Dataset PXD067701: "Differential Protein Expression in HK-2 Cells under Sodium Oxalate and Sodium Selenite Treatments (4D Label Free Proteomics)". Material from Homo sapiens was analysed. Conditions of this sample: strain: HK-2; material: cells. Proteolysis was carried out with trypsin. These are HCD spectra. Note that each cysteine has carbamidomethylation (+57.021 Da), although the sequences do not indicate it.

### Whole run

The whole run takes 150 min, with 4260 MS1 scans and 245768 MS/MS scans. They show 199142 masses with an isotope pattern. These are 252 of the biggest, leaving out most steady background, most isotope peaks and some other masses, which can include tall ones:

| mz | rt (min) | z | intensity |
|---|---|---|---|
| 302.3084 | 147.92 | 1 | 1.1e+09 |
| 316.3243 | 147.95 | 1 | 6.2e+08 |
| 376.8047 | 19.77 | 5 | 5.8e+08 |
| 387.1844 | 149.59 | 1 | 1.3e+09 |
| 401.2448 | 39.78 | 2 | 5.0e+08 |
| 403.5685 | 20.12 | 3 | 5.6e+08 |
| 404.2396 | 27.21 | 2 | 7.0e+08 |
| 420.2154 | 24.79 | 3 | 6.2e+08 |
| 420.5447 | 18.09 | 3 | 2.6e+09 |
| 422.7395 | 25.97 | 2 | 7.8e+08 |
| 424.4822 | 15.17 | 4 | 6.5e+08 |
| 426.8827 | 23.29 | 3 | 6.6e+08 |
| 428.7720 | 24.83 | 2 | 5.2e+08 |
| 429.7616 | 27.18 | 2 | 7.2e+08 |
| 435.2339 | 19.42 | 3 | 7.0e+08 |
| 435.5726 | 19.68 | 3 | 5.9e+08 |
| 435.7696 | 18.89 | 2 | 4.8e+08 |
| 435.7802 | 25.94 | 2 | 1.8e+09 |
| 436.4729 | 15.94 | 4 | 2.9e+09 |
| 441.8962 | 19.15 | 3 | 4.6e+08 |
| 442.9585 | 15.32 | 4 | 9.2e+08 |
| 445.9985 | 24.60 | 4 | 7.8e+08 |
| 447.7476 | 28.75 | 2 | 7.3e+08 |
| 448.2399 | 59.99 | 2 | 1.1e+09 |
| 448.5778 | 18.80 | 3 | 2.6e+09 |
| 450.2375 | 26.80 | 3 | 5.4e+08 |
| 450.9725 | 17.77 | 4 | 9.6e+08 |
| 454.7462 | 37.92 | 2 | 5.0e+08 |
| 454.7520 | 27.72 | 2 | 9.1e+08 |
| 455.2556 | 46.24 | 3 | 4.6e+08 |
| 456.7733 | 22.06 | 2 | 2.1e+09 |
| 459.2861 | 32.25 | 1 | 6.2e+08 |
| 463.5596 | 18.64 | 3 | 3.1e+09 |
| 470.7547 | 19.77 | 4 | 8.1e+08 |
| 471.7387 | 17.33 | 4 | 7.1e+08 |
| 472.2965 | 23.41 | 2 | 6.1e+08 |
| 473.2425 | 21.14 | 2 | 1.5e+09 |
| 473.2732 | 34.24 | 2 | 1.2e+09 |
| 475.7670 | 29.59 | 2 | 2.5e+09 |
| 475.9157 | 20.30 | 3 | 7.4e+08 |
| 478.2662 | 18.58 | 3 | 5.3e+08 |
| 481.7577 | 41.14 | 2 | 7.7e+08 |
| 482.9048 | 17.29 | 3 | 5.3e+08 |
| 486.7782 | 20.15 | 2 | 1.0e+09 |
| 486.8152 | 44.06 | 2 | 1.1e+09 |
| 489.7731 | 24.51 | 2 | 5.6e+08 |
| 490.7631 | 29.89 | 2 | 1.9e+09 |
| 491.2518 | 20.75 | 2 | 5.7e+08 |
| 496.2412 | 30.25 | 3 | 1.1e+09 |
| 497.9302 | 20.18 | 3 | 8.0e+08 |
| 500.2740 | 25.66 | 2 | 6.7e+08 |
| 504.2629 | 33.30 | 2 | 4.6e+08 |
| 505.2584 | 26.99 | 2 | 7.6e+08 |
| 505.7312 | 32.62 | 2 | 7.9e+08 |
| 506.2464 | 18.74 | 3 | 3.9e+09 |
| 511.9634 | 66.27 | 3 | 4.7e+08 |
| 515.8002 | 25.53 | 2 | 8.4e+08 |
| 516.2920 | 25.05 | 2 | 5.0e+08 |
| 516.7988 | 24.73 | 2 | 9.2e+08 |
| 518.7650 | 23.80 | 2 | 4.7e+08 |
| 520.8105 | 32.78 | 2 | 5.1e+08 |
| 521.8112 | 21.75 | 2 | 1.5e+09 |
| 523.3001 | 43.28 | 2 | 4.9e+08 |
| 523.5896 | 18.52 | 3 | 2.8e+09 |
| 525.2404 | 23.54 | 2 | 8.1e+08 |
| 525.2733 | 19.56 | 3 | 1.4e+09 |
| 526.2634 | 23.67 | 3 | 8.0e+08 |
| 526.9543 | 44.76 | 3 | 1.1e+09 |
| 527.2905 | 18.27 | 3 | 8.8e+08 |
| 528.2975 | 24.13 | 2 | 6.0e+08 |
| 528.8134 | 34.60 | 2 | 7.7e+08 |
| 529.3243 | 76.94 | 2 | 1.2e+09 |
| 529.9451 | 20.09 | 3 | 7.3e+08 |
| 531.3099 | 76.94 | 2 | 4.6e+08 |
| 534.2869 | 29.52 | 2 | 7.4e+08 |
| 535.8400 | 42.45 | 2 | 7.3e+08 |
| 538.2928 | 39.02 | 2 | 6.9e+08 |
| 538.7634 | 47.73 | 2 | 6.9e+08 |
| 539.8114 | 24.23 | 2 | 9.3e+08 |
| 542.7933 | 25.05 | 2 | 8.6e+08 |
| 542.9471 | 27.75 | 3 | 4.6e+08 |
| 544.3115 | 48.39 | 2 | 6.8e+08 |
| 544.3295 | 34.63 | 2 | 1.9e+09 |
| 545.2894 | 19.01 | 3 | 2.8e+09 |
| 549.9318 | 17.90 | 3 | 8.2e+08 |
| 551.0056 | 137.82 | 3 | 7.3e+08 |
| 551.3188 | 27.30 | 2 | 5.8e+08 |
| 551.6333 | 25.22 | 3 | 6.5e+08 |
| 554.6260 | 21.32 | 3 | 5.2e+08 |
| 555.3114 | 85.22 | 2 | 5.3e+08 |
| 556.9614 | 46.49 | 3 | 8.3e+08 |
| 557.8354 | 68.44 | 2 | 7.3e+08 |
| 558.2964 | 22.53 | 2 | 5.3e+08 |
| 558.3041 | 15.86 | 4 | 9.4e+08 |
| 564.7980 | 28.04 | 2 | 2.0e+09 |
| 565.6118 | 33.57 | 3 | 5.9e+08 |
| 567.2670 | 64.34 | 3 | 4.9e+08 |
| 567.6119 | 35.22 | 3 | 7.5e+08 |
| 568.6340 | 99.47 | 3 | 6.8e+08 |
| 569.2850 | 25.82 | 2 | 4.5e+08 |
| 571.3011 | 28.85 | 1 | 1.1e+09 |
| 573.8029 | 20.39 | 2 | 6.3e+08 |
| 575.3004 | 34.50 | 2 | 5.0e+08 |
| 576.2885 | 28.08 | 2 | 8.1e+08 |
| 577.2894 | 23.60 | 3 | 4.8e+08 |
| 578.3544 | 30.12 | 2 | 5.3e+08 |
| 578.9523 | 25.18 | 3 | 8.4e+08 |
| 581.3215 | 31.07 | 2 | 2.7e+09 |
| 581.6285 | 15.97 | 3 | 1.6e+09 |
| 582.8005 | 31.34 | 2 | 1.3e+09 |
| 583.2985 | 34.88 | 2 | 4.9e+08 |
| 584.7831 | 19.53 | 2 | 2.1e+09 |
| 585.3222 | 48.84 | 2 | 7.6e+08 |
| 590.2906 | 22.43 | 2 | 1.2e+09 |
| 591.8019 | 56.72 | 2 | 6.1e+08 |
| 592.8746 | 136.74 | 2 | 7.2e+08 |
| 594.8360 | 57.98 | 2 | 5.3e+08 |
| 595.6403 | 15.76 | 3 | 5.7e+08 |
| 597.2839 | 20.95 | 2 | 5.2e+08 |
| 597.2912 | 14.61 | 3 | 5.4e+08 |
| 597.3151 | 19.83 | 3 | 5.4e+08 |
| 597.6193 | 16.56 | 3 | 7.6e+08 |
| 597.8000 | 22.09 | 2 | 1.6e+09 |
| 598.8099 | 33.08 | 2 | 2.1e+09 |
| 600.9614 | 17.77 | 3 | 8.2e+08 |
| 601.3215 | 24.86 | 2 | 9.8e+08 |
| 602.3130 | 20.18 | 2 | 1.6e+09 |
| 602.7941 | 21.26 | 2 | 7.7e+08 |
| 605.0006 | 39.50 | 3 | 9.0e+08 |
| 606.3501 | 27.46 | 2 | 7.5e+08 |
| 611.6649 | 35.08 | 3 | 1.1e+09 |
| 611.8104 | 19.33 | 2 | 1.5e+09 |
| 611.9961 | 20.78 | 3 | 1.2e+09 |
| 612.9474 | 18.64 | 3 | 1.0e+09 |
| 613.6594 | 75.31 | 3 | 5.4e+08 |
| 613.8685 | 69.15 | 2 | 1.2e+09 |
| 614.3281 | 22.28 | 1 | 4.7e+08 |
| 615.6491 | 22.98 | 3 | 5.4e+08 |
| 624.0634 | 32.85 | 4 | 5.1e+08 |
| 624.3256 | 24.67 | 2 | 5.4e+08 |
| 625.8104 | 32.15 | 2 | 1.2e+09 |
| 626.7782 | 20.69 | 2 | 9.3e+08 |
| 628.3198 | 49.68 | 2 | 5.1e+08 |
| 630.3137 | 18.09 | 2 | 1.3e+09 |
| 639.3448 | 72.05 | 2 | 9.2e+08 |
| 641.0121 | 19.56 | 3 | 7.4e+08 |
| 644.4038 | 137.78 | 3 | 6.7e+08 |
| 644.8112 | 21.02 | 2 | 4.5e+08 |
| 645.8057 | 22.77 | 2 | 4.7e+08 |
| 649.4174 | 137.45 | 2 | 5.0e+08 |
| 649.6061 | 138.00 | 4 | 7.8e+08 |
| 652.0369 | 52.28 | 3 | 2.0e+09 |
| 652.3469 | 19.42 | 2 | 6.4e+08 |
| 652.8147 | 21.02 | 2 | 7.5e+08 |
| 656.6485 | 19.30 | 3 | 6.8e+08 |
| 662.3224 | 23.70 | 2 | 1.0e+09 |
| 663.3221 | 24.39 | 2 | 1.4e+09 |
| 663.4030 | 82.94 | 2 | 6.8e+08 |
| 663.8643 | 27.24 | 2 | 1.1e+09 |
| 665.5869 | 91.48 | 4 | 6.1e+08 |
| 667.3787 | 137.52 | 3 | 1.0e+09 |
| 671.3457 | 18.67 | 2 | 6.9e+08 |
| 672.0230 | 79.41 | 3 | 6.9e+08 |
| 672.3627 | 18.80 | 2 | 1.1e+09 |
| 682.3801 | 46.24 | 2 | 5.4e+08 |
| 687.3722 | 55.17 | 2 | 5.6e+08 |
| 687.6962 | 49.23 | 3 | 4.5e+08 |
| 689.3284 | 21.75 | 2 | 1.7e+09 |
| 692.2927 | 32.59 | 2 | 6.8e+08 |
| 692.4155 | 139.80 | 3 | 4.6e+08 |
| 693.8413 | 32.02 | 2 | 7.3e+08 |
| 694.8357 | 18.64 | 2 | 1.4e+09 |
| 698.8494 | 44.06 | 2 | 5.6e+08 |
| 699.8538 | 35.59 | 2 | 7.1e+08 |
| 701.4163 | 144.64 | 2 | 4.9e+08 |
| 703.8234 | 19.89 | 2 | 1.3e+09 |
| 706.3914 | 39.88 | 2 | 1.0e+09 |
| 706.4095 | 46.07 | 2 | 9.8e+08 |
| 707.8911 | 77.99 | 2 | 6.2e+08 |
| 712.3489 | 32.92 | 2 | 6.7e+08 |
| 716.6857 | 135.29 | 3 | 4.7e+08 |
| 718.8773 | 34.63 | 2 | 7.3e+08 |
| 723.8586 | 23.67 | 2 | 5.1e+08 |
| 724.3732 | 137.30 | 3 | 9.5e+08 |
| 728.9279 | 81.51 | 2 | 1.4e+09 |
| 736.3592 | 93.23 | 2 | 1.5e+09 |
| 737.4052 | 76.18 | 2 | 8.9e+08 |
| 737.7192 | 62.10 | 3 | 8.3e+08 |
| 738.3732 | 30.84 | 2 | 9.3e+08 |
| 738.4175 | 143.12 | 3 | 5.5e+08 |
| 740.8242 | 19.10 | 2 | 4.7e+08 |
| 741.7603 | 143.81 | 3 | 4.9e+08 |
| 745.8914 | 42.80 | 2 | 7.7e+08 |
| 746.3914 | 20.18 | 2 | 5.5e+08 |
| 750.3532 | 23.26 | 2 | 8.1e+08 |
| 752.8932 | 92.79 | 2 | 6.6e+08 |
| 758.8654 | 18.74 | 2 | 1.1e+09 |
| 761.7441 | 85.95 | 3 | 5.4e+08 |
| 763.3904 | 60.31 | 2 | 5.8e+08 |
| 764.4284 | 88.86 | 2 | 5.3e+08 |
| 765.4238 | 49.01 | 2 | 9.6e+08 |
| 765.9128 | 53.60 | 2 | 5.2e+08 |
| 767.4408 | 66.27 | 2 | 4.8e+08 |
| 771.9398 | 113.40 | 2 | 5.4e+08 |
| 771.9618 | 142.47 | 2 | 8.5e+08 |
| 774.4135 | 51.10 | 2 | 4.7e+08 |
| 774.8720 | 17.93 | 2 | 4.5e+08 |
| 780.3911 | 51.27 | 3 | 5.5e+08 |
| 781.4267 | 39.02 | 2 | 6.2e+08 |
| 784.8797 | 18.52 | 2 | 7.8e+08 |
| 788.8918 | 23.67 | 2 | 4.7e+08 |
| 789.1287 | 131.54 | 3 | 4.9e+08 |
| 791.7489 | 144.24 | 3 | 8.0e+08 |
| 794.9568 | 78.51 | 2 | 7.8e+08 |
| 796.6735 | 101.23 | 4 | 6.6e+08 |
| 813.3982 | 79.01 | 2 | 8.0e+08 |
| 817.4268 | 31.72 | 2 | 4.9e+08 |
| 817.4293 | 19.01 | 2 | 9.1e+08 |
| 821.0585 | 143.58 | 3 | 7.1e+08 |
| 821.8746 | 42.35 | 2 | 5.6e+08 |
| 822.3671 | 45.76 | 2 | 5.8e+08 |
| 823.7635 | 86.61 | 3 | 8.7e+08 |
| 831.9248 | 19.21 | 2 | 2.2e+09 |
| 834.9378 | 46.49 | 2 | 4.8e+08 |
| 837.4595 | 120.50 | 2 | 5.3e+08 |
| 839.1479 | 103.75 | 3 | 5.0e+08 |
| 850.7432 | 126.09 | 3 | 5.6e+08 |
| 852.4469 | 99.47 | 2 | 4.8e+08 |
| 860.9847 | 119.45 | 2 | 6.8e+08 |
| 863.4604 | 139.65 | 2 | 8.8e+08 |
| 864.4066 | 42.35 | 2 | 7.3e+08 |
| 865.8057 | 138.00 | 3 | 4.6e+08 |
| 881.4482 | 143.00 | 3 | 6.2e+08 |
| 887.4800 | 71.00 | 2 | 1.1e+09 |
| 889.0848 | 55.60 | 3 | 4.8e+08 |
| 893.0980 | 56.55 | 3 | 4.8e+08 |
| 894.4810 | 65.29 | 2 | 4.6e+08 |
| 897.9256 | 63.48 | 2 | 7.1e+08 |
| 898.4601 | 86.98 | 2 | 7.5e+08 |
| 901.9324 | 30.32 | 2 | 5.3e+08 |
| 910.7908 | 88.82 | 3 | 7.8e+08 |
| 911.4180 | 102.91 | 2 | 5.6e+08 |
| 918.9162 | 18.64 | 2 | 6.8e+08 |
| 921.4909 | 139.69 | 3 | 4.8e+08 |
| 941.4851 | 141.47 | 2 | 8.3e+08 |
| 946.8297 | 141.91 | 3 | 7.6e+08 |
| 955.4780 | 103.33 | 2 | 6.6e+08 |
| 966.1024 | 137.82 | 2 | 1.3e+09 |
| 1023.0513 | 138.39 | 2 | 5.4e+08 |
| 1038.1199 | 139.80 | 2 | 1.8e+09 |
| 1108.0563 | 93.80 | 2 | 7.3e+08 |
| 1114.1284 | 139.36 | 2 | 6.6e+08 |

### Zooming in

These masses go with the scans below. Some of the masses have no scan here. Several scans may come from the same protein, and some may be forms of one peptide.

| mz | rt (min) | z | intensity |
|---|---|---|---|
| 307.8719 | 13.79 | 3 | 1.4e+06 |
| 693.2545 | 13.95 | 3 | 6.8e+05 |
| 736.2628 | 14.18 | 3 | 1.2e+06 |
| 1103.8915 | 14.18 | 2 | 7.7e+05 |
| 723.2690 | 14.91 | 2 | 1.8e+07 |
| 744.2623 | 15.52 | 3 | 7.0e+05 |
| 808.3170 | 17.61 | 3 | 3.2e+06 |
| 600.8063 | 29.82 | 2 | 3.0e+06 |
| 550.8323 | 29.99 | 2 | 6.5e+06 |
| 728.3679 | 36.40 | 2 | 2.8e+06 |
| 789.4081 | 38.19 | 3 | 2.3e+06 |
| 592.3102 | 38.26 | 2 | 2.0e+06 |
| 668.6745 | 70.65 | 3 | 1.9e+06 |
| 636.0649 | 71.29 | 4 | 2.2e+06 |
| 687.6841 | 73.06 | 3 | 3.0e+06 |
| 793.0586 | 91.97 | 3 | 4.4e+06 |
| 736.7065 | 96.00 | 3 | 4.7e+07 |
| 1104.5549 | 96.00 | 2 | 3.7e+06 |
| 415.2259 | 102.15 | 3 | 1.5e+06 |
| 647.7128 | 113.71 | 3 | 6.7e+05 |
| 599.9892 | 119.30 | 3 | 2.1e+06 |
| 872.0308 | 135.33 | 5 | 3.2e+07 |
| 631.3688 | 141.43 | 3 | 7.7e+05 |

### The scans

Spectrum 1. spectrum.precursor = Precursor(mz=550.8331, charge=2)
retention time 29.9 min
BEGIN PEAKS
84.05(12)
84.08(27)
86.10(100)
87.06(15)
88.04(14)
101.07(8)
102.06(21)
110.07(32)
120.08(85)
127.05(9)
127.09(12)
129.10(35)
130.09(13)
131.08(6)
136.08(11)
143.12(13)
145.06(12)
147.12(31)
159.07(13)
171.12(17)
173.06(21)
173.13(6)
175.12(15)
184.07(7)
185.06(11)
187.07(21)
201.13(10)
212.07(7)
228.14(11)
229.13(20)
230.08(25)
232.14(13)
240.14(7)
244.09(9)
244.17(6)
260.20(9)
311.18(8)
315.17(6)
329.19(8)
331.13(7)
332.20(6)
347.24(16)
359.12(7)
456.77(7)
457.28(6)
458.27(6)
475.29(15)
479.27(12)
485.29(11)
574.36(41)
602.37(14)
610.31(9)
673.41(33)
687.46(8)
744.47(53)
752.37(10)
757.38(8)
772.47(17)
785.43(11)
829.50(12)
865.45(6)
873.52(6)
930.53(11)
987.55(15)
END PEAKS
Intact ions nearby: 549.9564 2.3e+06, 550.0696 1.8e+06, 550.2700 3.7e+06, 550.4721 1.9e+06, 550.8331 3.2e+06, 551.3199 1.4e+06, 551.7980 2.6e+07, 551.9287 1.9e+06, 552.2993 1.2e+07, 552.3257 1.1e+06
Leading candidate: LGTGVATNLVR
Chance of being right: 99%
From: Lysophosphatidylserine lipase ABHD12 (ABHD12, Q8N2K0)
Assigned peaks: 175.12: y1, 602.37: y5, 673.41: y6, 772.47: y7, 829.50: y8, 930.53: y9, 987.55: y10, 171.12: b2, 329.19: b4, 456.77: y9-H2O++, 485.29: y10-H2O++, 311.18: b4-H2O, 143.12: a2, 244.17: a3, 228.14: int(GVA), 315.17: int(GTGV), 86.10: Imm-L/I, 87.06: Imm-N

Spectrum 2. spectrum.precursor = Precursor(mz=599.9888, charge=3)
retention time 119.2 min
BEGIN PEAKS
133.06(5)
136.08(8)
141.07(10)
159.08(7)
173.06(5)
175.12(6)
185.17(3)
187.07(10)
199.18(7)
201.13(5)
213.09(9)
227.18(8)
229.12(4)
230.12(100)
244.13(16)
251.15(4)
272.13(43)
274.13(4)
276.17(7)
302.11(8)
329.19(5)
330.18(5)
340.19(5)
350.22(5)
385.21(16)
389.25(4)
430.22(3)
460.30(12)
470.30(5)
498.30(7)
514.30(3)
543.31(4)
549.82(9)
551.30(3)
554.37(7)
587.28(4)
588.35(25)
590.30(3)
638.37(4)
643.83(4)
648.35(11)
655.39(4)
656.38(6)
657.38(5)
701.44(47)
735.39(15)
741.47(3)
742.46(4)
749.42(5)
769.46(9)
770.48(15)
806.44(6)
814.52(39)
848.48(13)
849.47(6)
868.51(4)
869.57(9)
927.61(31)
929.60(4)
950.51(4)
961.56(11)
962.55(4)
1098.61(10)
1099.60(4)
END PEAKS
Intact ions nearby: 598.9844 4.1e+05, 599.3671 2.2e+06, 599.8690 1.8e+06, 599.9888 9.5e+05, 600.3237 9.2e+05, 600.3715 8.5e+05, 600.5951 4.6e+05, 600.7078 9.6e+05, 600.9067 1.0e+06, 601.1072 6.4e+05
Leading candidate: ADDWLVHLISPNVYR
Chance of being right: 90%
From: Prostaglandin E synthase 2 (PTGES2, Q9H7Z7)
Assigned peaks: 175.12: y1, 551.30: y4, 648.35: y5, 735.39: y6, 848.48: y7, 961.56: y8, 1098.61: y9, 549.82: y9++, 806.44: y13++, 187.07: b2, 159.08: a2, 136.08: Imm-Y

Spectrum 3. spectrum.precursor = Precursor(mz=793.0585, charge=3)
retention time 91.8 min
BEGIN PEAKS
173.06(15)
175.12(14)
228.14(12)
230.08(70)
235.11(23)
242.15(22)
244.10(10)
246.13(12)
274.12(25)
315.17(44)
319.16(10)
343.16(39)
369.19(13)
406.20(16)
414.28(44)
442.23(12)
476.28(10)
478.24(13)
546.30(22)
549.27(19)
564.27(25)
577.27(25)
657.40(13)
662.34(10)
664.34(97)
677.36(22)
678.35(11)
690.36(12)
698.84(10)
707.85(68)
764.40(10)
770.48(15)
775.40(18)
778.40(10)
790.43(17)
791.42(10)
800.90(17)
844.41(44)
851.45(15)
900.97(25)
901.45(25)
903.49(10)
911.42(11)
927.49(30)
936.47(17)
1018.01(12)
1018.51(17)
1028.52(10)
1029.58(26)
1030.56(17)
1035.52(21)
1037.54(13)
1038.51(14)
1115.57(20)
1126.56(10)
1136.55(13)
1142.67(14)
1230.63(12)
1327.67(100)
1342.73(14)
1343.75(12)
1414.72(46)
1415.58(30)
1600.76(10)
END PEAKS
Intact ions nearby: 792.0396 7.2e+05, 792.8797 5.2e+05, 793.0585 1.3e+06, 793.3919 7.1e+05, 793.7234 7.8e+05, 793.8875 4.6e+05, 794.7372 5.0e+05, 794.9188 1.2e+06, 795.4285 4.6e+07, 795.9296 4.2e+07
Leading candidate: DGGIYAISWSPDSTHLLSASGDK
Chance of being right: 99%
From: WD repeat-containing protein 1 (WDR1, O75083)
Assigned peaks: 319.16: y3, 406.20: y4, 564.27: y6, 677.36: y7, 790.43: y8, 927.49: y9, 1115.57: y11, 1230.63: y12, 1327.67: y13, 664.34: y13++, 1414.72: y14, 707.85: y14++, 1600.76: y15, 800.90: y15++, 844.41: y16++, 900.97: y17++, 936.47: y18++, 1018.01: y19++, 173.06: b2, 230.08: b3, 343.16: b4, 577.27: b6, 690.36: b7, 274.12: y6-NH3++, 549.27: y11-H2O++, 698.84: y14-H2O++, 315.17: a4, 228.14: int(GGI), 235.11: int(YA), 1018.51: y19++ isotope

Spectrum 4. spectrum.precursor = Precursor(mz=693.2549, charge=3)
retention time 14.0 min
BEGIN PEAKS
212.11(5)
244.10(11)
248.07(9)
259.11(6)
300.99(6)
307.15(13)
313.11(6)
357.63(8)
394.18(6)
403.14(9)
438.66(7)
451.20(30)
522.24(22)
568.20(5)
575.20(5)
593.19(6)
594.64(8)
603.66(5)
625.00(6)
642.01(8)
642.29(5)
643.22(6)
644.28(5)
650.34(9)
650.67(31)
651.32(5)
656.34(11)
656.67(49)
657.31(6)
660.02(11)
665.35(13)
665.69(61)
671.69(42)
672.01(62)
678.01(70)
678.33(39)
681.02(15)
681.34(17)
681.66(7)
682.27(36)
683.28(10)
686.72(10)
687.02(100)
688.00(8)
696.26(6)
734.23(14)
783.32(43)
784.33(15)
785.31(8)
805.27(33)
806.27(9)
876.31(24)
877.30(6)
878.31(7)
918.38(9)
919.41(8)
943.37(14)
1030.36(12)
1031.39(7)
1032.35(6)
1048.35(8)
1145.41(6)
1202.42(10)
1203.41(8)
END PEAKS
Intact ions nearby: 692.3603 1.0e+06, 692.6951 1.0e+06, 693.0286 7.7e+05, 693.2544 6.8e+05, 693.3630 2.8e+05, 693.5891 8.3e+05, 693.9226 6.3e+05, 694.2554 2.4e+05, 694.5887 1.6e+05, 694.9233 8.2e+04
Leading candidate: DPNCSCAAGDSCTCAGSCK
Chance of being right: 99%
From: Metallothionein-2 (MT2A, P02795)
Assigned peaks: 307.15: y2, 394.18: y3, 451.20: y4, 522.24: y5, 682.27: y6, 783.32: y7, 943.37: y8, 1030.36: y9, 1145.41: y10, 1202.42: y11, 734.23: b6, 805.27: b7, 876.31: b8, 1048.35: b10, 593.19: y11-NH3++, 244.10: int(AGD)

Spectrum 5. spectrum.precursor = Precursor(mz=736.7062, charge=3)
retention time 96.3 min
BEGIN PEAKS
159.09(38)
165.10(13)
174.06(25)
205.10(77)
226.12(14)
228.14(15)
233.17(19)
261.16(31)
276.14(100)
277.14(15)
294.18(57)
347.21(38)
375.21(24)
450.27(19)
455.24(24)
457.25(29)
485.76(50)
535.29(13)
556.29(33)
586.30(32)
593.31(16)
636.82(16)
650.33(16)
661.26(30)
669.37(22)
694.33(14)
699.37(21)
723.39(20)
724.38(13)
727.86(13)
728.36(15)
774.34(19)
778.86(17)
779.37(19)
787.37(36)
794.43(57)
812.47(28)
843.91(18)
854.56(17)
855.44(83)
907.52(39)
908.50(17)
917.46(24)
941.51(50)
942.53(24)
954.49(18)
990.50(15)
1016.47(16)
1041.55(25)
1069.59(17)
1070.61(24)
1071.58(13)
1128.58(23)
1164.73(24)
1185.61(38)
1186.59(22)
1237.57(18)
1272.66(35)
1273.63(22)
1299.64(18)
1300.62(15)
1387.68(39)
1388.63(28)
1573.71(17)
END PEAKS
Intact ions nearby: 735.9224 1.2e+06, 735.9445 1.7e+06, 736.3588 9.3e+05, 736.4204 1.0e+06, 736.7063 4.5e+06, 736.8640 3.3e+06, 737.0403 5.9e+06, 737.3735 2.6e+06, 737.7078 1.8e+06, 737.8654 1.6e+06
Leading candidate: FGAVFLWDSGSSVGEITGHNK
Chance of being right: 99%
From: WD repeat-containing protein 1 (WDR1, O75083)
Assigned peaks: 261.16: y2, 455.24: y4, 556.29: y5, 669.37: y6, 855.44: y8, 954.49: y9, 1041.55: y10, 1128.58: y11, 1185.61: y12, 593.31: y12++, 636.82: y13++, 1387.68: y14, 694.33: y14++, 1573.71: y15, 787.37: y15++, 843.91: y16++, 917.46: y17++, 205.10: b2, 276.14: b3, 375.21: b4, 778.86: y15-NH3++, 347.21: a4, 228.14: int(GAV), 159.09: Imm-W

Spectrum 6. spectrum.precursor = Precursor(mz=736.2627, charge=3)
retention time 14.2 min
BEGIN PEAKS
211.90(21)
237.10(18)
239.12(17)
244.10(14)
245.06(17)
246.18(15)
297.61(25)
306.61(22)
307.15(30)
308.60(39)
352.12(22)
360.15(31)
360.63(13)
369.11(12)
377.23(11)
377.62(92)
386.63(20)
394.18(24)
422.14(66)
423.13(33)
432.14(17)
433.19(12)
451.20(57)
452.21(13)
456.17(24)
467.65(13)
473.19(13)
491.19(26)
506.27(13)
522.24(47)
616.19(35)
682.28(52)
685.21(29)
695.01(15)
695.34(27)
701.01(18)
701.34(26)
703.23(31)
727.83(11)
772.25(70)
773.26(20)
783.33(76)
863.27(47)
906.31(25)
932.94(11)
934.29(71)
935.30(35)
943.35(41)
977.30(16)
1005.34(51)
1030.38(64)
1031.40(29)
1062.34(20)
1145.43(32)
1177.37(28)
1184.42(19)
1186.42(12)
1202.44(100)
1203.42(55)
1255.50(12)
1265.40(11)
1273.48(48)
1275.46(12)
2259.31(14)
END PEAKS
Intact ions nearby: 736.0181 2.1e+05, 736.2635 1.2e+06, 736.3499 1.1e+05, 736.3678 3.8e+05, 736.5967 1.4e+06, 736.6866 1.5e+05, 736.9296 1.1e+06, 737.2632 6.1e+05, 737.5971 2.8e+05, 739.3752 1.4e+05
Relative to scan 4, this peptide measures about 129.02 Da heavier. Shared peaks include that scan's y4, y5, y6, y7, y8, y9, y10 and y11. Moved by the same mass: scan 4's b6 to 863.27 (b7 here), b7 to 934.29 (b8 here), b8 to 1005.34 (b9 here), b10 to 1177.37 (b11 here).
Leading candidate: M[Oxidation]D[Dehydrated]PNCSCAAGDSCTCAGSCK
Chance of being right: 85%
From: Metallothionein-2 (MT2A, P02795)
Assigned peaks: 307.15: y2, 394.18: y3, 451.20: y4, 522.24: y5, 682.28: y6, 783.33: y7, 943.35: y8, 1030.38: y9, 1145.43: y10, 1202.44: y11, 1273.48: y12, 245.06: b2, 456.17: b4, 616.19: b5, 703.23: b6, 863.27: b7, 934.29: b8, 1005.34: b9, 1062.34: b10, 1177.37: b11, 433.19: y4-H2O, 1184.42: y11-H2O, 685.21: b6-H2O, 244.10: int(AGD)

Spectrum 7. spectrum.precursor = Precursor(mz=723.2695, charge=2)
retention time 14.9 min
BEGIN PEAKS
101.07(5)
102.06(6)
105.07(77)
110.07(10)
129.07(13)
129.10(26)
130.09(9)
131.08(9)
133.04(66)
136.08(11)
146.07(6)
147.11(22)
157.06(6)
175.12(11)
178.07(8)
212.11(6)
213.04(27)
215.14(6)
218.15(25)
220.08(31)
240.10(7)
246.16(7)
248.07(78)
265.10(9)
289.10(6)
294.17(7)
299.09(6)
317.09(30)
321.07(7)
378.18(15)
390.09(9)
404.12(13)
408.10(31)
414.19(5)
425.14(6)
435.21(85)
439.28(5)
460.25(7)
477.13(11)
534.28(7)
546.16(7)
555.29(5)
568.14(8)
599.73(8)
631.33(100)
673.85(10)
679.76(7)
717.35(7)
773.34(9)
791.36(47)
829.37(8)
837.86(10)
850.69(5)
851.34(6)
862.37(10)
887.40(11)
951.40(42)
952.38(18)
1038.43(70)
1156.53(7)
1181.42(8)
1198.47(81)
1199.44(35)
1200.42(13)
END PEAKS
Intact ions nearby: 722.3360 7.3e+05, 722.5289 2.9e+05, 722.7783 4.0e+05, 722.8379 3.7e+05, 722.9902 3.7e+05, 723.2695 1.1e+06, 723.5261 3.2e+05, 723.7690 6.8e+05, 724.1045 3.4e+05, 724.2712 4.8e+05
Leading candidate: SCCSCCPVGCAK
Chance of being right: 99%
From: Metallothionein-2 (MT2A, P02795) (or a close relative)
Assigned peaks: 147.11: y1, 218.15: y2, 378.18: y3, 435.21: y4, 534.28: y5, 631.33: y6, 791.36: y7, 951.40: y8, 1038.43: y9, 1198.47: y10, 599.73: y10++, 679.76: y11++, 248.07: b2, 408.10: b3, 129.10: y1-H2O, 130.09: y1-NH3, 390.09: b3-H2O, 477.13: b4-H2O, 220.08: a2, 289.10: int(GCA), 321.07: int(CC), 414.19: int(CPVG), 568.14: int(CCSC), 133.04: Imm-C(cam)

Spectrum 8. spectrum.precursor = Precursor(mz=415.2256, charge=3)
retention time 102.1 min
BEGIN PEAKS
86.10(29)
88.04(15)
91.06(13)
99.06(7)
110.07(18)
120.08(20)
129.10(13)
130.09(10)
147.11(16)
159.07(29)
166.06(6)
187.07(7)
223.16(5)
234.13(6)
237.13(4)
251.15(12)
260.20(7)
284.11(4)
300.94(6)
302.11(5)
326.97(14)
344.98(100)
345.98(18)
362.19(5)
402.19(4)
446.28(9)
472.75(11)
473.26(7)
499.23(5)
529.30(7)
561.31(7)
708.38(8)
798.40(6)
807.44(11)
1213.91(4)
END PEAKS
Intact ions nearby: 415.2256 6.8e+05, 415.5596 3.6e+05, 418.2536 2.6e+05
Leading candidate: DALHVFDWIK
Chance of being right: 99%
From: Lysophosphatidylserine lipase ABHD12 (ABHD12, Q8N2K0)
Assigned peaks: 147.11: y1, 260.20: y2, 446.28: y3, 561.31: y4, 708.38: y5, 807.44: y6, 472.75: y7++, 529.30: y8++, 187.07: b2, 798.40: b7, 129.10: y1-H2O, 130.09: y1-NH3, 88.04: a1, 159.07: a2, 223.16: int(LH-CO), 251.15: int(LH), 86.10: Imm-L/I, 110.07: Imm-H, 120.08: Imm-F

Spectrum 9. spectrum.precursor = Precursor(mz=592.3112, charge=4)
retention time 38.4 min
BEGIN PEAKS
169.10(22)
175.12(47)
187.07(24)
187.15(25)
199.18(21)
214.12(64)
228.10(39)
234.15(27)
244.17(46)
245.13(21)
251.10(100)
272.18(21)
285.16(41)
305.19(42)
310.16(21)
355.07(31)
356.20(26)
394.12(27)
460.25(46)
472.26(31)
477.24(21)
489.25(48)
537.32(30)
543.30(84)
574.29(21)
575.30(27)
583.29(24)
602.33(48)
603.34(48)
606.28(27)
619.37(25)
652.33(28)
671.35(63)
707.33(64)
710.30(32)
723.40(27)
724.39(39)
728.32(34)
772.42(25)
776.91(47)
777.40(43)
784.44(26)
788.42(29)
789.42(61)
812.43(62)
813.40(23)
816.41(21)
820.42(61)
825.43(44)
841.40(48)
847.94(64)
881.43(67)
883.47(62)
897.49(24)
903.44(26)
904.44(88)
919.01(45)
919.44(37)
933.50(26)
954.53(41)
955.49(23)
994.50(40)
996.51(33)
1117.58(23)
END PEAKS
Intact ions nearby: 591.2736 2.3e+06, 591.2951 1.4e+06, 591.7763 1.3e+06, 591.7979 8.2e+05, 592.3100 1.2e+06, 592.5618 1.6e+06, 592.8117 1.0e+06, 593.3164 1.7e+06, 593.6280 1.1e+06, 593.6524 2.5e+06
Leading candidate: SSAAAAAAAAAGQIHHVTQN[Deamidated]GGLYK
Chance of being right: 85%
From: Serine palmitoyltransferase 2 (SPTLC2, O15270)
Assigned peaks: 537.32: y5, 652.33: y6, 881.43: y8, 1117.58: y10, 776.91: y14++, 812.43: y15++, 847.94: y16++, 883.47: y17++, 228.10: b3-H2O, 583.29: b8-H2O

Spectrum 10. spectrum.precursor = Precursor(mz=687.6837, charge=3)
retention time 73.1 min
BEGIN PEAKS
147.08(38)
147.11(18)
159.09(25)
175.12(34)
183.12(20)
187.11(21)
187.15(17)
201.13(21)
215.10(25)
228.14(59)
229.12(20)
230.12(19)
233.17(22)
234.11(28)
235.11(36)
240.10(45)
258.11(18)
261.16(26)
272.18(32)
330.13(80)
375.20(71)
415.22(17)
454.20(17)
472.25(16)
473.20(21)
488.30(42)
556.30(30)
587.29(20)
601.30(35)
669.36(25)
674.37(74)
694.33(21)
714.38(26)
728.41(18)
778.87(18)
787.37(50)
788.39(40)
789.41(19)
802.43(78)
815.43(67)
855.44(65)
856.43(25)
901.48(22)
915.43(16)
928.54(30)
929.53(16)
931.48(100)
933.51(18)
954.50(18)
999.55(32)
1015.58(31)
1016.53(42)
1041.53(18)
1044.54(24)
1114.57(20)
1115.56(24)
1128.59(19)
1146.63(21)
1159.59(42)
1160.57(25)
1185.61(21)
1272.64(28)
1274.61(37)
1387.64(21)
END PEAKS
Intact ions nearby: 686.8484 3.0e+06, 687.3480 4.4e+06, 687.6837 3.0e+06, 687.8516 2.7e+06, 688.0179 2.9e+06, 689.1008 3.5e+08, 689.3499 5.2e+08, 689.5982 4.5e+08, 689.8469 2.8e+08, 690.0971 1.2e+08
Against scan 5, this peptide measures about 147.07 Da lighter. The peaks in common include that scan's y5, y6, y8, y9, y10, y12, y14++ and y15++. Moved by the same mass: scan 5's b4 to 228.14 (b3 here).
Leading candidate: GAVFLWDSGSSVGEITGHNK
Chance of being right: 99%
From: WD repeat-containing protein 1 (WDR1, O75083)
Assigned peaks: 147.11: y1, 261.16: y2, 556.30: y5, 669.36: y6, 855.44: y8, 954.50: y9, 1041.53: y10, 1185.61: y12, 1272.64: y13, 1387.64: y14, 694.33: y14++, 787.37: y15++, 228.14: b3, 375.20: b4, 488.30: b5, 674.37: b6, 789.41: b7, 778.87: y15-NH3++, 915.43: b9-H2O, 159.09: Imm-W

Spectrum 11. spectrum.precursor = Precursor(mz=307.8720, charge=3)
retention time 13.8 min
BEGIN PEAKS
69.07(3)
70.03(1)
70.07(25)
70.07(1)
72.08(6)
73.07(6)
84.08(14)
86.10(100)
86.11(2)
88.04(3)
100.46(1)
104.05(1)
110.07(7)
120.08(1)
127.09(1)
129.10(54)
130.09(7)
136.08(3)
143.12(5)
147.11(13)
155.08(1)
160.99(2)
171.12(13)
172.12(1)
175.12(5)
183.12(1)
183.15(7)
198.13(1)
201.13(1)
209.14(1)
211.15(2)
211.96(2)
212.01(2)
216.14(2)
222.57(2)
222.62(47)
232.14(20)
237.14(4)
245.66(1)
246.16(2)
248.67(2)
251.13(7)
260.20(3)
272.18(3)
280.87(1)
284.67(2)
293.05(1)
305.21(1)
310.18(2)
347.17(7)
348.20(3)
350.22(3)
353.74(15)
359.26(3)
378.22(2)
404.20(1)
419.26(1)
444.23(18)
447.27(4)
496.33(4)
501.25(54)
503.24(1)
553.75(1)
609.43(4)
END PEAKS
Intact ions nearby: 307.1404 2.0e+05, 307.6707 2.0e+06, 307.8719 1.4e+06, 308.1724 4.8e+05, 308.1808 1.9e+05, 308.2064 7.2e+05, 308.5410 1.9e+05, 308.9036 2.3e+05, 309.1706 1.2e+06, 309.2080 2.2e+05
Leading candidate: SKPLHVIK
Chance of being right: 75%
From: WD repeat-containing protein 1 (WDR1, O75083), if the peptide is right
Assigned peaks: 147.11: y1, 260.20: y2, 359.26: y3, 496.33: y4, 248.67: y4++, 609.43: y5, 305.21: y5++, 353.74: y6++, 216.14: b2, 129.10: y1-H2O, 130.09: y1-NH3, 198.13: b2-H2O, 350.22: int(LHV), 447.27: int(PLHV), 70.07: Imm-P, 72.08: Imm-V, 84.08: Imm-K-NH3, 86.10: Imm-L/I, 110.07: Imm-H

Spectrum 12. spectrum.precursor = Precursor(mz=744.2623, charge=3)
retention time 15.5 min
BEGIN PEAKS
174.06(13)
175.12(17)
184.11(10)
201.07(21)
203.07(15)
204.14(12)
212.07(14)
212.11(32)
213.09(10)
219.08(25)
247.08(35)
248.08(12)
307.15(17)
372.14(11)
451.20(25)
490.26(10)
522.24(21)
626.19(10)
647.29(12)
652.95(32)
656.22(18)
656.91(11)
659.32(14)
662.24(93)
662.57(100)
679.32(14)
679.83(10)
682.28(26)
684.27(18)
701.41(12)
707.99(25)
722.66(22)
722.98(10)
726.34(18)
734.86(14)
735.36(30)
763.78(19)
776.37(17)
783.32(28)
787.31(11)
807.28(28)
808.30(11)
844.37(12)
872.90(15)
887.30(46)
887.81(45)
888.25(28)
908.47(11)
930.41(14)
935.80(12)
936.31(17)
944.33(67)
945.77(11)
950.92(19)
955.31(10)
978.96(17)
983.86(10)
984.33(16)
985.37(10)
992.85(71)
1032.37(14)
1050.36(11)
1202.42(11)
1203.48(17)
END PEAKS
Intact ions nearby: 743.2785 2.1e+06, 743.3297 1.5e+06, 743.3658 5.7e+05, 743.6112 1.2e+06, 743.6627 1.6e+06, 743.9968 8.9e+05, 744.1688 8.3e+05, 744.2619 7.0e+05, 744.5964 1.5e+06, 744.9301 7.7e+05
Relative to scan 4, the neutral mass is about 153.02 Da heavier. Recurring here: scan 4's y2, y4, y5 and y7.
Leading candidate: MDPNCSCAAGDSCTCAGSCK and a sodium ion in place of a proton (+21.982 Da), position not fixed by the fragments
Chance of being right: 90%
From: Metallothionein-2 (MT2A, P02795)
Assigned peaks: 307.15: y2, 451.20: y4, 522.24: y5, 783.32: y7, 807.28: y15++, 887.30: y16++, 944.33: y17++, 992.85: y18++, 1050.36: y19++, 247.08: b2, 936.31: b8, 935.80: y17-NH3++, 984.33: y18-NH3++, 219.08: a2

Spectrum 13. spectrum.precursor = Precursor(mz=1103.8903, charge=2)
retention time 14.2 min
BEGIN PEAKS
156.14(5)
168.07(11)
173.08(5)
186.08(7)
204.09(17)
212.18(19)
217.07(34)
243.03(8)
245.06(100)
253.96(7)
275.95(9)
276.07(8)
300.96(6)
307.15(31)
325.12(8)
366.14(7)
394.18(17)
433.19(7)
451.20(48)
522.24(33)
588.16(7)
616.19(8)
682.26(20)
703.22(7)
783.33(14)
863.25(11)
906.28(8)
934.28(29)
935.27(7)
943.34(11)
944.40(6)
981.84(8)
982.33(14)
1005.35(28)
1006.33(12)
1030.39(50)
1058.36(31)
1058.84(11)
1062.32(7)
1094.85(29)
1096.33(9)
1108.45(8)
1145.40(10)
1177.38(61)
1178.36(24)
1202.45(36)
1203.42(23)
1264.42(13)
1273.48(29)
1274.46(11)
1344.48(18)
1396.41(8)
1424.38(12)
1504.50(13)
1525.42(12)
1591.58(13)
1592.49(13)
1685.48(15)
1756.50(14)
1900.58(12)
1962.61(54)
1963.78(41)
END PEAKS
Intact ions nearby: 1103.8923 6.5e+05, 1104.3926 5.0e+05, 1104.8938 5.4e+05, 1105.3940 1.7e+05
Same neutral mass as scan 6, at another charge and at about the same time. The peaks in common include that scan's y5, y6, y7, y8, y9, y10, y11 and y12.
Leading candidate: M[Oxidation]D[Dehydrated]PNCSCAAGDSCTCAGSCK
Chance of being right: 90%
From: Metallothionein-2 (MT2A, P02795)
Assigned peaks: 307.15: y2, 394.18: y3, 451.20: y4, 522.24: y5, 682.26: y6, 783.33: y7, 943.34: y8, 1030.39: y9, 1145.40: y10, 1202.45: y11, 1273.48: y12, 1344.48: y13, 1504.50: y14, 1591.58: y15, 981.84: y18++, 245.06: b2, 616.19: b5, 703.22: b6, 863.25: b7, 934.28: b8, 1005.35: b9, 1177.38: b11, 1264.42: b12, 1900.58: b18, 433.19: y4-H2O, 217.07: a2, 1094.85: prec-H2O++, 982.33: y18++ isotope

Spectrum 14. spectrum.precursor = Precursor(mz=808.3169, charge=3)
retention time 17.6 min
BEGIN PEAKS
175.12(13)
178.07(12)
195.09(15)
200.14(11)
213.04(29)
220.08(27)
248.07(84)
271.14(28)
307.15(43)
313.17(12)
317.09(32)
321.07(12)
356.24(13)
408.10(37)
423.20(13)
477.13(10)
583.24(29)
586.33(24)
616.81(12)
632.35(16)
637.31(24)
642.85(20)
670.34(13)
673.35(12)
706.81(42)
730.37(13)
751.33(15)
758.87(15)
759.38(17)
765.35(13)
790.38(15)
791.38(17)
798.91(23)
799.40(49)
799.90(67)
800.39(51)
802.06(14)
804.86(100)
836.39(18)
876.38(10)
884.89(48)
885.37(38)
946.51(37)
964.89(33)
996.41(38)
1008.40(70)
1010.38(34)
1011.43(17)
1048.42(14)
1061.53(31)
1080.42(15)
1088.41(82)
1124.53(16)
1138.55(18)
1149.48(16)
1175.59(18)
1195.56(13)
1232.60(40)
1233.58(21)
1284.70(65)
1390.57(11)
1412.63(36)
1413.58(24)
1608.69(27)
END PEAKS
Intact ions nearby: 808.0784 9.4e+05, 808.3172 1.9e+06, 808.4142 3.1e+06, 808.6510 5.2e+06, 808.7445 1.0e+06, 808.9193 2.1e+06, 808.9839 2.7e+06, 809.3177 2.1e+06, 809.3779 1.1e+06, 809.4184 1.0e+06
Against scan 7, the neutral mass is about 977.40 Da heavier. The peaks in common include scan 7's b2 and b3. Moved by the same mass, divided by the ion's charge: scan 7's y1 to 1124.53 (y9 here), y2 to 1195.56 (y10 here), y10++ to 1088.41 (y18++ here).
Leading candidate: SCCSCCPVGCAKCAQGCICK
Chance of being right: 99%
From: Metallothionein-2 (MT2A, P02795) (or a close relative)
Assigned peaks: 307.15: y2, 765.35: y6, 836.39: y7, 996.41: y8, 1124.53: y9, 1195.56: y10, 706.81: y12++, 1608.69: y14, 804.86: y14++, 884.89: y15++, 964.89: y16++, 1008.40: y17++, 1088.41: y18++, 248.07: b2, 408.10: b3, 876.38: y15-NH3++, 477.13: b4-H2O, 220.08: a2

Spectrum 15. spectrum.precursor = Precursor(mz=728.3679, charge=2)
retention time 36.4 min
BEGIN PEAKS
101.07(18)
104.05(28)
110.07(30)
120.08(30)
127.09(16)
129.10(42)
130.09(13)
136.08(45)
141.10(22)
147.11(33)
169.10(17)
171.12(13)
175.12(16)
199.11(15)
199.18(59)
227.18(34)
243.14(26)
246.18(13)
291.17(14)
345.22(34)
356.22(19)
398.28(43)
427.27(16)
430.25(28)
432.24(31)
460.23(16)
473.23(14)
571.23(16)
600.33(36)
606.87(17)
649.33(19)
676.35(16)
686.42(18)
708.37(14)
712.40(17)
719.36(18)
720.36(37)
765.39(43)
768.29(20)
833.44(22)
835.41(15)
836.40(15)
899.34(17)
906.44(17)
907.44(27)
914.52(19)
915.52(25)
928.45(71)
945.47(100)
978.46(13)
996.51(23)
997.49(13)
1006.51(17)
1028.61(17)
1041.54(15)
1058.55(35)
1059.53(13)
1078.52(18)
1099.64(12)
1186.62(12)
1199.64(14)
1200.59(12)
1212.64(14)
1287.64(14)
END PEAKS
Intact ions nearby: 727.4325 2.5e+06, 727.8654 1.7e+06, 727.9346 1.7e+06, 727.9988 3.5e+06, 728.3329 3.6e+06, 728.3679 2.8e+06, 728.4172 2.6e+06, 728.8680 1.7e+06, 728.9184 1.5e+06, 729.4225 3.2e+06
Leading candidate: APSGFYIASGDVSGK
Chance of being right: 99%
From: WD repeat-containing protein 1 (WDR1, O75083)
Assigned peaks: 147.11: y1, 291.17: y3, 649.33: y7, 720.36: y8, 833.44: y9, 996.51: y10, 1200.59: y12, 1287.64: y13, 169.10: b2, 460.23: b5, 129.10: y1-H2O, 130.09: y1-NH3, 141.10: a2, 719.36: prec-H2O++, 120.08: Imm-F, 136.08: Imm-Y

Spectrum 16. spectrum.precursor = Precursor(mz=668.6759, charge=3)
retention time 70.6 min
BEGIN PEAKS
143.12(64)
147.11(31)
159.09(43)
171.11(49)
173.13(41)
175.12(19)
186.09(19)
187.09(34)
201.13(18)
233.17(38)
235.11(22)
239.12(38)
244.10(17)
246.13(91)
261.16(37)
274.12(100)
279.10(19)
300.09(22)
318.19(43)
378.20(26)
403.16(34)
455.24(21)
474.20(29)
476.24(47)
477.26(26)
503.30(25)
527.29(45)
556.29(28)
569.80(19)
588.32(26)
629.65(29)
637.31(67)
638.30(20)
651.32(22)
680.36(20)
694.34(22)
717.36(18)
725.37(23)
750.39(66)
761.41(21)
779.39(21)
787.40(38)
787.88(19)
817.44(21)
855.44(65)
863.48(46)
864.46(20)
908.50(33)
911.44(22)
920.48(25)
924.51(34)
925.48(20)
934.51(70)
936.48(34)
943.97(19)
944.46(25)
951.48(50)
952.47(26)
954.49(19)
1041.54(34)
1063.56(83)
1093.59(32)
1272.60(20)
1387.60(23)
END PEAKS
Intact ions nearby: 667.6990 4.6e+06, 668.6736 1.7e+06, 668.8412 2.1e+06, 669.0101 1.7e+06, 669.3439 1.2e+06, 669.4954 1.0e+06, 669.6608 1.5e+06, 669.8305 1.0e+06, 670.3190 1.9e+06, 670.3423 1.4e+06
Against scan 10, the neutral mass is about 57.02 Da lighter. The peaks in common include scan 10's y1, y5, y8, y9, y10 and y14++. Shifted by that mass: that scan's b3 to 171.11 (b2 here).
Leading candidate: AVFLWDSGSSVGEITGHNK
Chance of being right: 99%
From: WD repeat-containing protein 1 (WDR1, O75083)
Assigned peaks: 147.11: y1, 455.24: y4, 556.29: y5, 855.44: y8, 954.49: y9, 1041.54: y10, 1272.60: y13, 694.34: y14++, 171.11: b2, 936.48: y9-H2O, 143.12: a2, 159.09: Imm-W

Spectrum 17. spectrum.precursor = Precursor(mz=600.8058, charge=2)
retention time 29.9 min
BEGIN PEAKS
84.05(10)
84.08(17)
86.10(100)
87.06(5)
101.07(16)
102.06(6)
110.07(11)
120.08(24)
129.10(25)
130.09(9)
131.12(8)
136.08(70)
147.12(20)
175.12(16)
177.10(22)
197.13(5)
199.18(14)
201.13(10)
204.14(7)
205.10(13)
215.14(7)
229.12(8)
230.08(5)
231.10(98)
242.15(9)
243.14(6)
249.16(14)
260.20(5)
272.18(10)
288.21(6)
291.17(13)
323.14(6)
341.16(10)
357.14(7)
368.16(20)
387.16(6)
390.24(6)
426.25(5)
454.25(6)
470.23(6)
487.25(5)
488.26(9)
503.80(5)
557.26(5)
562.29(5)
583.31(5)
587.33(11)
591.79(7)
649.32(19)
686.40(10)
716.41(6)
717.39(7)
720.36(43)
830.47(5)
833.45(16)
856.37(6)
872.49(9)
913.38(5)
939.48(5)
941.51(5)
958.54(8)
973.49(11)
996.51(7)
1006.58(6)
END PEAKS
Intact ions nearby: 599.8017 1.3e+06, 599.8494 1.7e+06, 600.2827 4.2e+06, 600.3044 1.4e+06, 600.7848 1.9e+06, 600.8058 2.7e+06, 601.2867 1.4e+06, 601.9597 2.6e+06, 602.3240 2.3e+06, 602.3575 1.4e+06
Relative to scan 15, this peptide measures about 255.12 Da lighter. Shared peaks include scan 15's y1, y3, y7, y8, y9 and y10.
Leading candidate: GFYIASGDVSGK
Chance of being right: 99%
From: WD repeat-containing protein 1 (WDR1, O75083)
Assigned peaks: 147.12: y1, 204.14: y2, 291.17: y3, 390.24: y4, 562.29: y6, 649.32: y7, 720.36: y8, 833.45: y9, 996.51: y10, 205.10: b2, 368.16: b3, 129.10: y1-H2O, 130.09: y1-NH3, 487.25: y5-H2O, 177.10: a2, 591.79: prec-H2O++, 84.08: Imm-K-NH3, 86.10: Imm-L/I, 120.08: Imm-F, 136.08: Imm-Y

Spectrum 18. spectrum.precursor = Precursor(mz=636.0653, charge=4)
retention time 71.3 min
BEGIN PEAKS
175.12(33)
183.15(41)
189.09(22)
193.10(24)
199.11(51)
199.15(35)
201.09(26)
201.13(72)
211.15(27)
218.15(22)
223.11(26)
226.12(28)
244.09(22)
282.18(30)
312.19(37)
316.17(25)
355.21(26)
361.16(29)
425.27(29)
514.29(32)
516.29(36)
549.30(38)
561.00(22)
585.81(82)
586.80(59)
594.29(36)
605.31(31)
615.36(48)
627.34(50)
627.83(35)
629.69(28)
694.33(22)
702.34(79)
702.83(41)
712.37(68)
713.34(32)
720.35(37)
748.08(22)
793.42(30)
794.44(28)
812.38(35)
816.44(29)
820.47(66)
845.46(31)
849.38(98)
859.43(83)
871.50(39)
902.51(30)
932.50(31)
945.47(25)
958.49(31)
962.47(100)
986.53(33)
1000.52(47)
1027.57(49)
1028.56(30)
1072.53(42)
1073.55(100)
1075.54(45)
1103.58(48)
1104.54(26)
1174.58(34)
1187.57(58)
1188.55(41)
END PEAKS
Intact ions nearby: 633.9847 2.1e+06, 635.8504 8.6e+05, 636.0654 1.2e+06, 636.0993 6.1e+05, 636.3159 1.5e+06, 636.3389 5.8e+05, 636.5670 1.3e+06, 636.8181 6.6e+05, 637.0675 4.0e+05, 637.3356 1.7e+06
Leading candidate: VVTVFSVADGYSENN[Deamidated]VFYGHHAK
Chance of being right: 55%
Could also be: VVTVFSVADGYSEN[Deamidated]NVFYGHHAK, probability 30%
The doubt is over which residue is modified.
From: WD repeat-containing protein 1 (WDR1, O75083)
Assigned peaks (first sequence): 218.15: y2, 355.21: y3, 549.30: y5, 712.37: y6, 859.43: y7, 958.49: y8, 1187.57: y10, 594.29: y10++, 812.38: y14++, 199.15: b2, 201.13: y2-NH3, 282.18: b3-H2O, 615.36: b6-H2O

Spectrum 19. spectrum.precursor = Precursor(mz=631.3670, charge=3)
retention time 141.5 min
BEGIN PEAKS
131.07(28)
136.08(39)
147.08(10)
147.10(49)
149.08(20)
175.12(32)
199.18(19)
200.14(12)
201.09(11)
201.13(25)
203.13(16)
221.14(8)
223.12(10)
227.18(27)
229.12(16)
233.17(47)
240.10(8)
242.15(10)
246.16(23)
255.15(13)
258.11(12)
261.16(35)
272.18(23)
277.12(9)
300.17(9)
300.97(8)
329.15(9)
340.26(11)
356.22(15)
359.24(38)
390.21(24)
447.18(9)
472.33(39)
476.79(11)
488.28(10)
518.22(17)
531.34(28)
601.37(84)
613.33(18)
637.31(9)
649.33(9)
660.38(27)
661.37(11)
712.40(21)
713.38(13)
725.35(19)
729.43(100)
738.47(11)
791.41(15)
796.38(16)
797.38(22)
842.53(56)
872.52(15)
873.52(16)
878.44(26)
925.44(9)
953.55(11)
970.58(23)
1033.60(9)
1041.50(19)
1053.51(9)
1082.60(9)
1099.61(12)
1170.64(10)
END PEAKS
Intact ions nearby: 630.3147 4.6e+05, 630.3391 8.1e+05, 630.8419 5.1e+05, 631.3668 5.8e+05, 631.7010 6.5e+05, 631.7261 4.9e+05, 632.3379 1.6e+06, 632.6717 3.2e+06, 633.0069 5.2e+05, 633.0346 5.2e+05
Leading candidate: ILILVEGIYSMEGSIVR
Chance of being right: 99%
From: Serine palmitoyltransferase 2 (SPTLC2, O15270)
Assigned peaks: 175.12: y1, 531.34: y5, 660.38: y6, 791.41: y7, 878.44: y8, 1041.50: y9, 227.18: b2, 340.26: b3, 738.47: b7, 199.18: a2, 136.08: Imm-Y
Probably mixed in: LFEMGFAEQLQEIIAR/3 at m/z 632.34, with 246.16: y2, 261.16: b2, 359.24: y3, 601.37: y5, 729.43: y6, 1099.61: y9

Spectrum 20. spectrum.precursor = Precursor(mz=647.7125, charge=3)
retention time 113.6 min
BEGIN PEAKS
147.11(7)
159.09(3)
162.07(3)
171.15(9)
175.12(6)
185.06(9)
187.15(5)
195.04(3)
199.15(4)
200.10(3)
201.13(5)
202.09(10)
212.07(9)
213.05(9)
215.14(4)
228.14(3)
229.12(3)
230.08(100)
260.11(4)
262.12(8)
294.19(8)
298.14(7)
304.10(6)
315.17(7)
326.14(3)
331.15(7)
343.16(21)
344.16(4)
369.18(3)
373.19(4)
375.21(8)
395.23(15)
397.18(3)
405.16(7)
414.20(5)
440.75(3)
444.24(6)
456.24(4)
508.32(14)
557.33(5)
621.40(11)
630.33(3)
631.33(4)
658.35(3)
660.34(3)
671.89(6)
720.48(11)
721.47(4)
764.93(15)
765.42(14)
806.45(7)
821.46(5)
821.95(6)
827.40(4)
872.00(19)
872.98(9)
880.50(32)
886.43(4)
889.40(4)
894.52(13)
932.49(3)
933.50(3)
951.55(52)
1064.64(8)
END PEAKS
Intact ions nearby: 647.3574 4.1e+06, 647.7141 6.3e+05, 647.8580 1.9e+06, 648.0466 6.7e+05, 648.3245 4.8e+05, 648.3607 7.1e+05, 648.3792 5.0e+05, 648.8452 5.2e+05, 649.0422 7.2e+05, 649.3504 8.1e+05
Leading candidate: VVTLWYRPPELLLGER
Chance of being right: 90%
From: Cyclin-dependent kinase 9 (CDK9, P50750)
Assigned peaks: 175.12: y1, 294.19: y5++, 671.89: y11++, 764.93: y12++, 821.46: y13++, 872.00: y14++, 199.15: b2, 344.16: y3-NH3, 229.12: y4-NH3++, 171.15: a2, 159.09: Imm-W, 821.95: y13++ isotope
Probably mixed in: DNIACVILTFK/2 at m/z 647.36, with 147.11: y1, 230.08: b2, 343.16: b3, 395.23: y3, 414.20: b4, 621.40: y5, 720.48: y6, 880.50: y7, 951.55: y8

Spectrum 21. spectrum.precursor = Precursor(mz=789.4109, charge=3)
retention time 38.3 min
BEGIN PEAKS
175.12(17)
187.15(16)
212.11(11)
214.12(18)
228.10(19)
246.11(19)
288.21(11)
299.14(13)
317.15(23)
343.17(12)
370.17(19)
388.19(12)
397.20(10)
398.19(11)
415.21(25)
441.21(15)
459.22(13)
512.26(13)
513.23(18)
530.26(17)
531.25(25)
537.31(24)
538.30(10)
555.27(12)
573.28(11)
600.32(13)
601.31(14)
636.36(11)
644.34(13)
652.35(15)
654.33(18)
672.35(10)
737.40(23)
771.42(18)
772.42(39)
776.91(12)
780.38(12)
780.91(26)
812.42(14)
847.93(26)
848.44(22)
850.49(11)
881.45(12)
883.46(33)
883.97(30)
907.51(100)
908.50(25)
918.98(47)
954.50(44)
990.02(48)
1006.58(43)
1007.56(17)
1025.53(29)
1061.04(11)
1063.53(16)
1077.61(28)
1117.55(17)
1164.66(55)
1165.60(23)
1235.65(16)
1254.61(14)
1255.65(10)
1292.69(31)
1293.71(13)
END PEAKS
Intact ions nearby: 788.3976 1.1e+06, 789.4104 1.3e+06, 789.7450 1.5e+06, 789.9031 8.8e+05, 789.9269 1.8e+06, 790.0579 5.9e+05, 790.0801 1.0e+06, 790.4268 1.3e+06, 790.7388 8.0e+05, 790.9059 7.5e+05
Same neutral mass as scan 9, at another charge and at about the same time. Recurring here: that scan's y5, y6, y8, y14++, y15++, y16++ and y17++.
Leading candidate: SSAAAAAAAAAGQIHHVTQN[Deamidated]GGLYK
Chance of being right: 98%
From: Serine palmitoyltransferase 2 (SPTLC2, O15270)
Assigned peaks: 537.31: y5, 652.35: y6, 780.38: y7, 881.45: y8, 441.21: y8++, 1117.55: y10, 1254.61: y11, 776.91: y14++, 812.42: y15++, 847.93: y16++, 883.46: y17++, 918.98: y18++, 954.50: y19++, 990.02: y20++, 1025.53: y21++, 1061.04: y22++, 246.11: b3, 317.15: b4, 388.19: b5, 459.22: b6, 530.26: b7, 672.35: b9, 228.10: b3-H2O, 299.14: b4-H2O, 370.17: b5-H2O, 512.26: b7-H2O, 654.33: b9-H2O, 644.34: a9, 214.12: int(AAA)

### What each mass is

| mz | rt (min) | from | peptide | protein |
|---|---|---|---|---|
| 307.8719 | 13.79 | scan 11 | SKPLHVIK (uncertain) | WDR1, if the peptide is right |
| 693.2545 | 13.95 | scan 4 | DPNCSCAAGDSCTCAGSCK | MT2A |
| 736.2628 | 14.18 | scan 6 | M[Oxidation]D[Dehydrated]PNCSCAAGDSCTCAGSCK | MT2A |
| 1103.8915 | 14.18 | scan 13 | M[Oxidation]D[Dehydrated]PNCSCAAGDSCTCAGSCK | MT2A |
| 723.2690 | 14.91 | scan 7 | SCCSCCPVGCAK | MT2A (or a close relative) |
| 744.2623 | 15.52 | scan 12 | MDPNCSCAAGDSCTCAGSCK plus a sodium ion in place of a proton (+21.982 Da), site not determined | MT2A |
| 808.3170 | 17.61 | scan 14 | SCCSCCPVGCAKCAQGCICK | MT2A (or a close relative) |
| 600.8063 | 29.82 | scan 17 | GFYIASGDVSGK | WDR1 |
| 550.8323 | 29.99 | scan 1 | LGTGVATNLVR | ABHD12 |
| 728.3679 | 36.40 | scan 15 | APSGFYIASGDVSGK | WDR1 |
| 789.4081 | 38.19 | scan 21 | SSAAAAAAAAAGQIHHVTQN[Deamidated]GGLYK | SPTLC2 |
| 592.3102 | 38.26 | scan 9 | SSAAAAAAAAAGQIHHVTQN[Deamidated]GGLYK | SPTLC2 |
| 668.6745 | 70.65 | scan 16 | AVFLWDSGSSVGEITGHNK | WDR1 |
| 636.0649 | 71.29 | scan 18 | VVTVFSVADGYSENN[Deamidated]VFYGHHAK (site uncertain) | WDR1 |
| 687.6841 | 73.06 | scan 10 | GAVFLWDSGSSVGEITGHNK | WDR1 |
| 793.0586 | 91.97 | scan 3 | DGGIYAISWSPDSTHLLSASGDK | WDR1 |
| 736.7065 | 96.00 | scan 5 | FGAVFLWDSGSSVGEITGHNK | WDR1 |
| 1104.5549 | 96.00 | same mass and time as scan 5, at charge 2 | FGAVFLWDSGSSVGEITGHNK | WDR1 |
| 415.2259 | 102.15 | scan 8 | DALHVFDWIK | ABHD12 |
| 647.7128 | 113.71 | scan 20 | VVTLWYRPPELLLGER | CDK9 |
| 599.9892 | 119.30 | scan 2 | ADDWLVHLISPNVYR | PTGES2 |
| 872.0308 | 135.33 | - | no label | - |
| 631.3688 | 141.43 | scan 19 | ILILVEGIYSMEGSIVR | SPTLC2 |

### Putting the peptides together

- Scans 1 and 8: 2 peptides of Lysophosphatidylserine lipase ABHD12 (ABHD12, Q8N2K0). These scans cover residues 223-232 and 247-257 of its 398 residues.
- Scans 3, 5, 10, 15, 16, 17 and 18: 7 peptides of WD repeat-containing protein 1 (WDR1, O75083). These scans cover residues 67-81, 127-147, 234-256 and 512-534 of its 606 residues. Scan 11 may belong here too.
- Scans 4, 6, 7, 12, 13 and 14: 4 peptides of Metallothionein-2 (MT2A, P02795). These scans cover residues 1-20 and 32-51 of its 61 residues. 2 of the peptides could also come from a close relative.
- Scans 9, 19 and 21: 2 peptides of Serine palmitoyltransferase 2 (SPTLC2, O15270). These scans cover residues 32-56 and 310-326 of its 562 residues.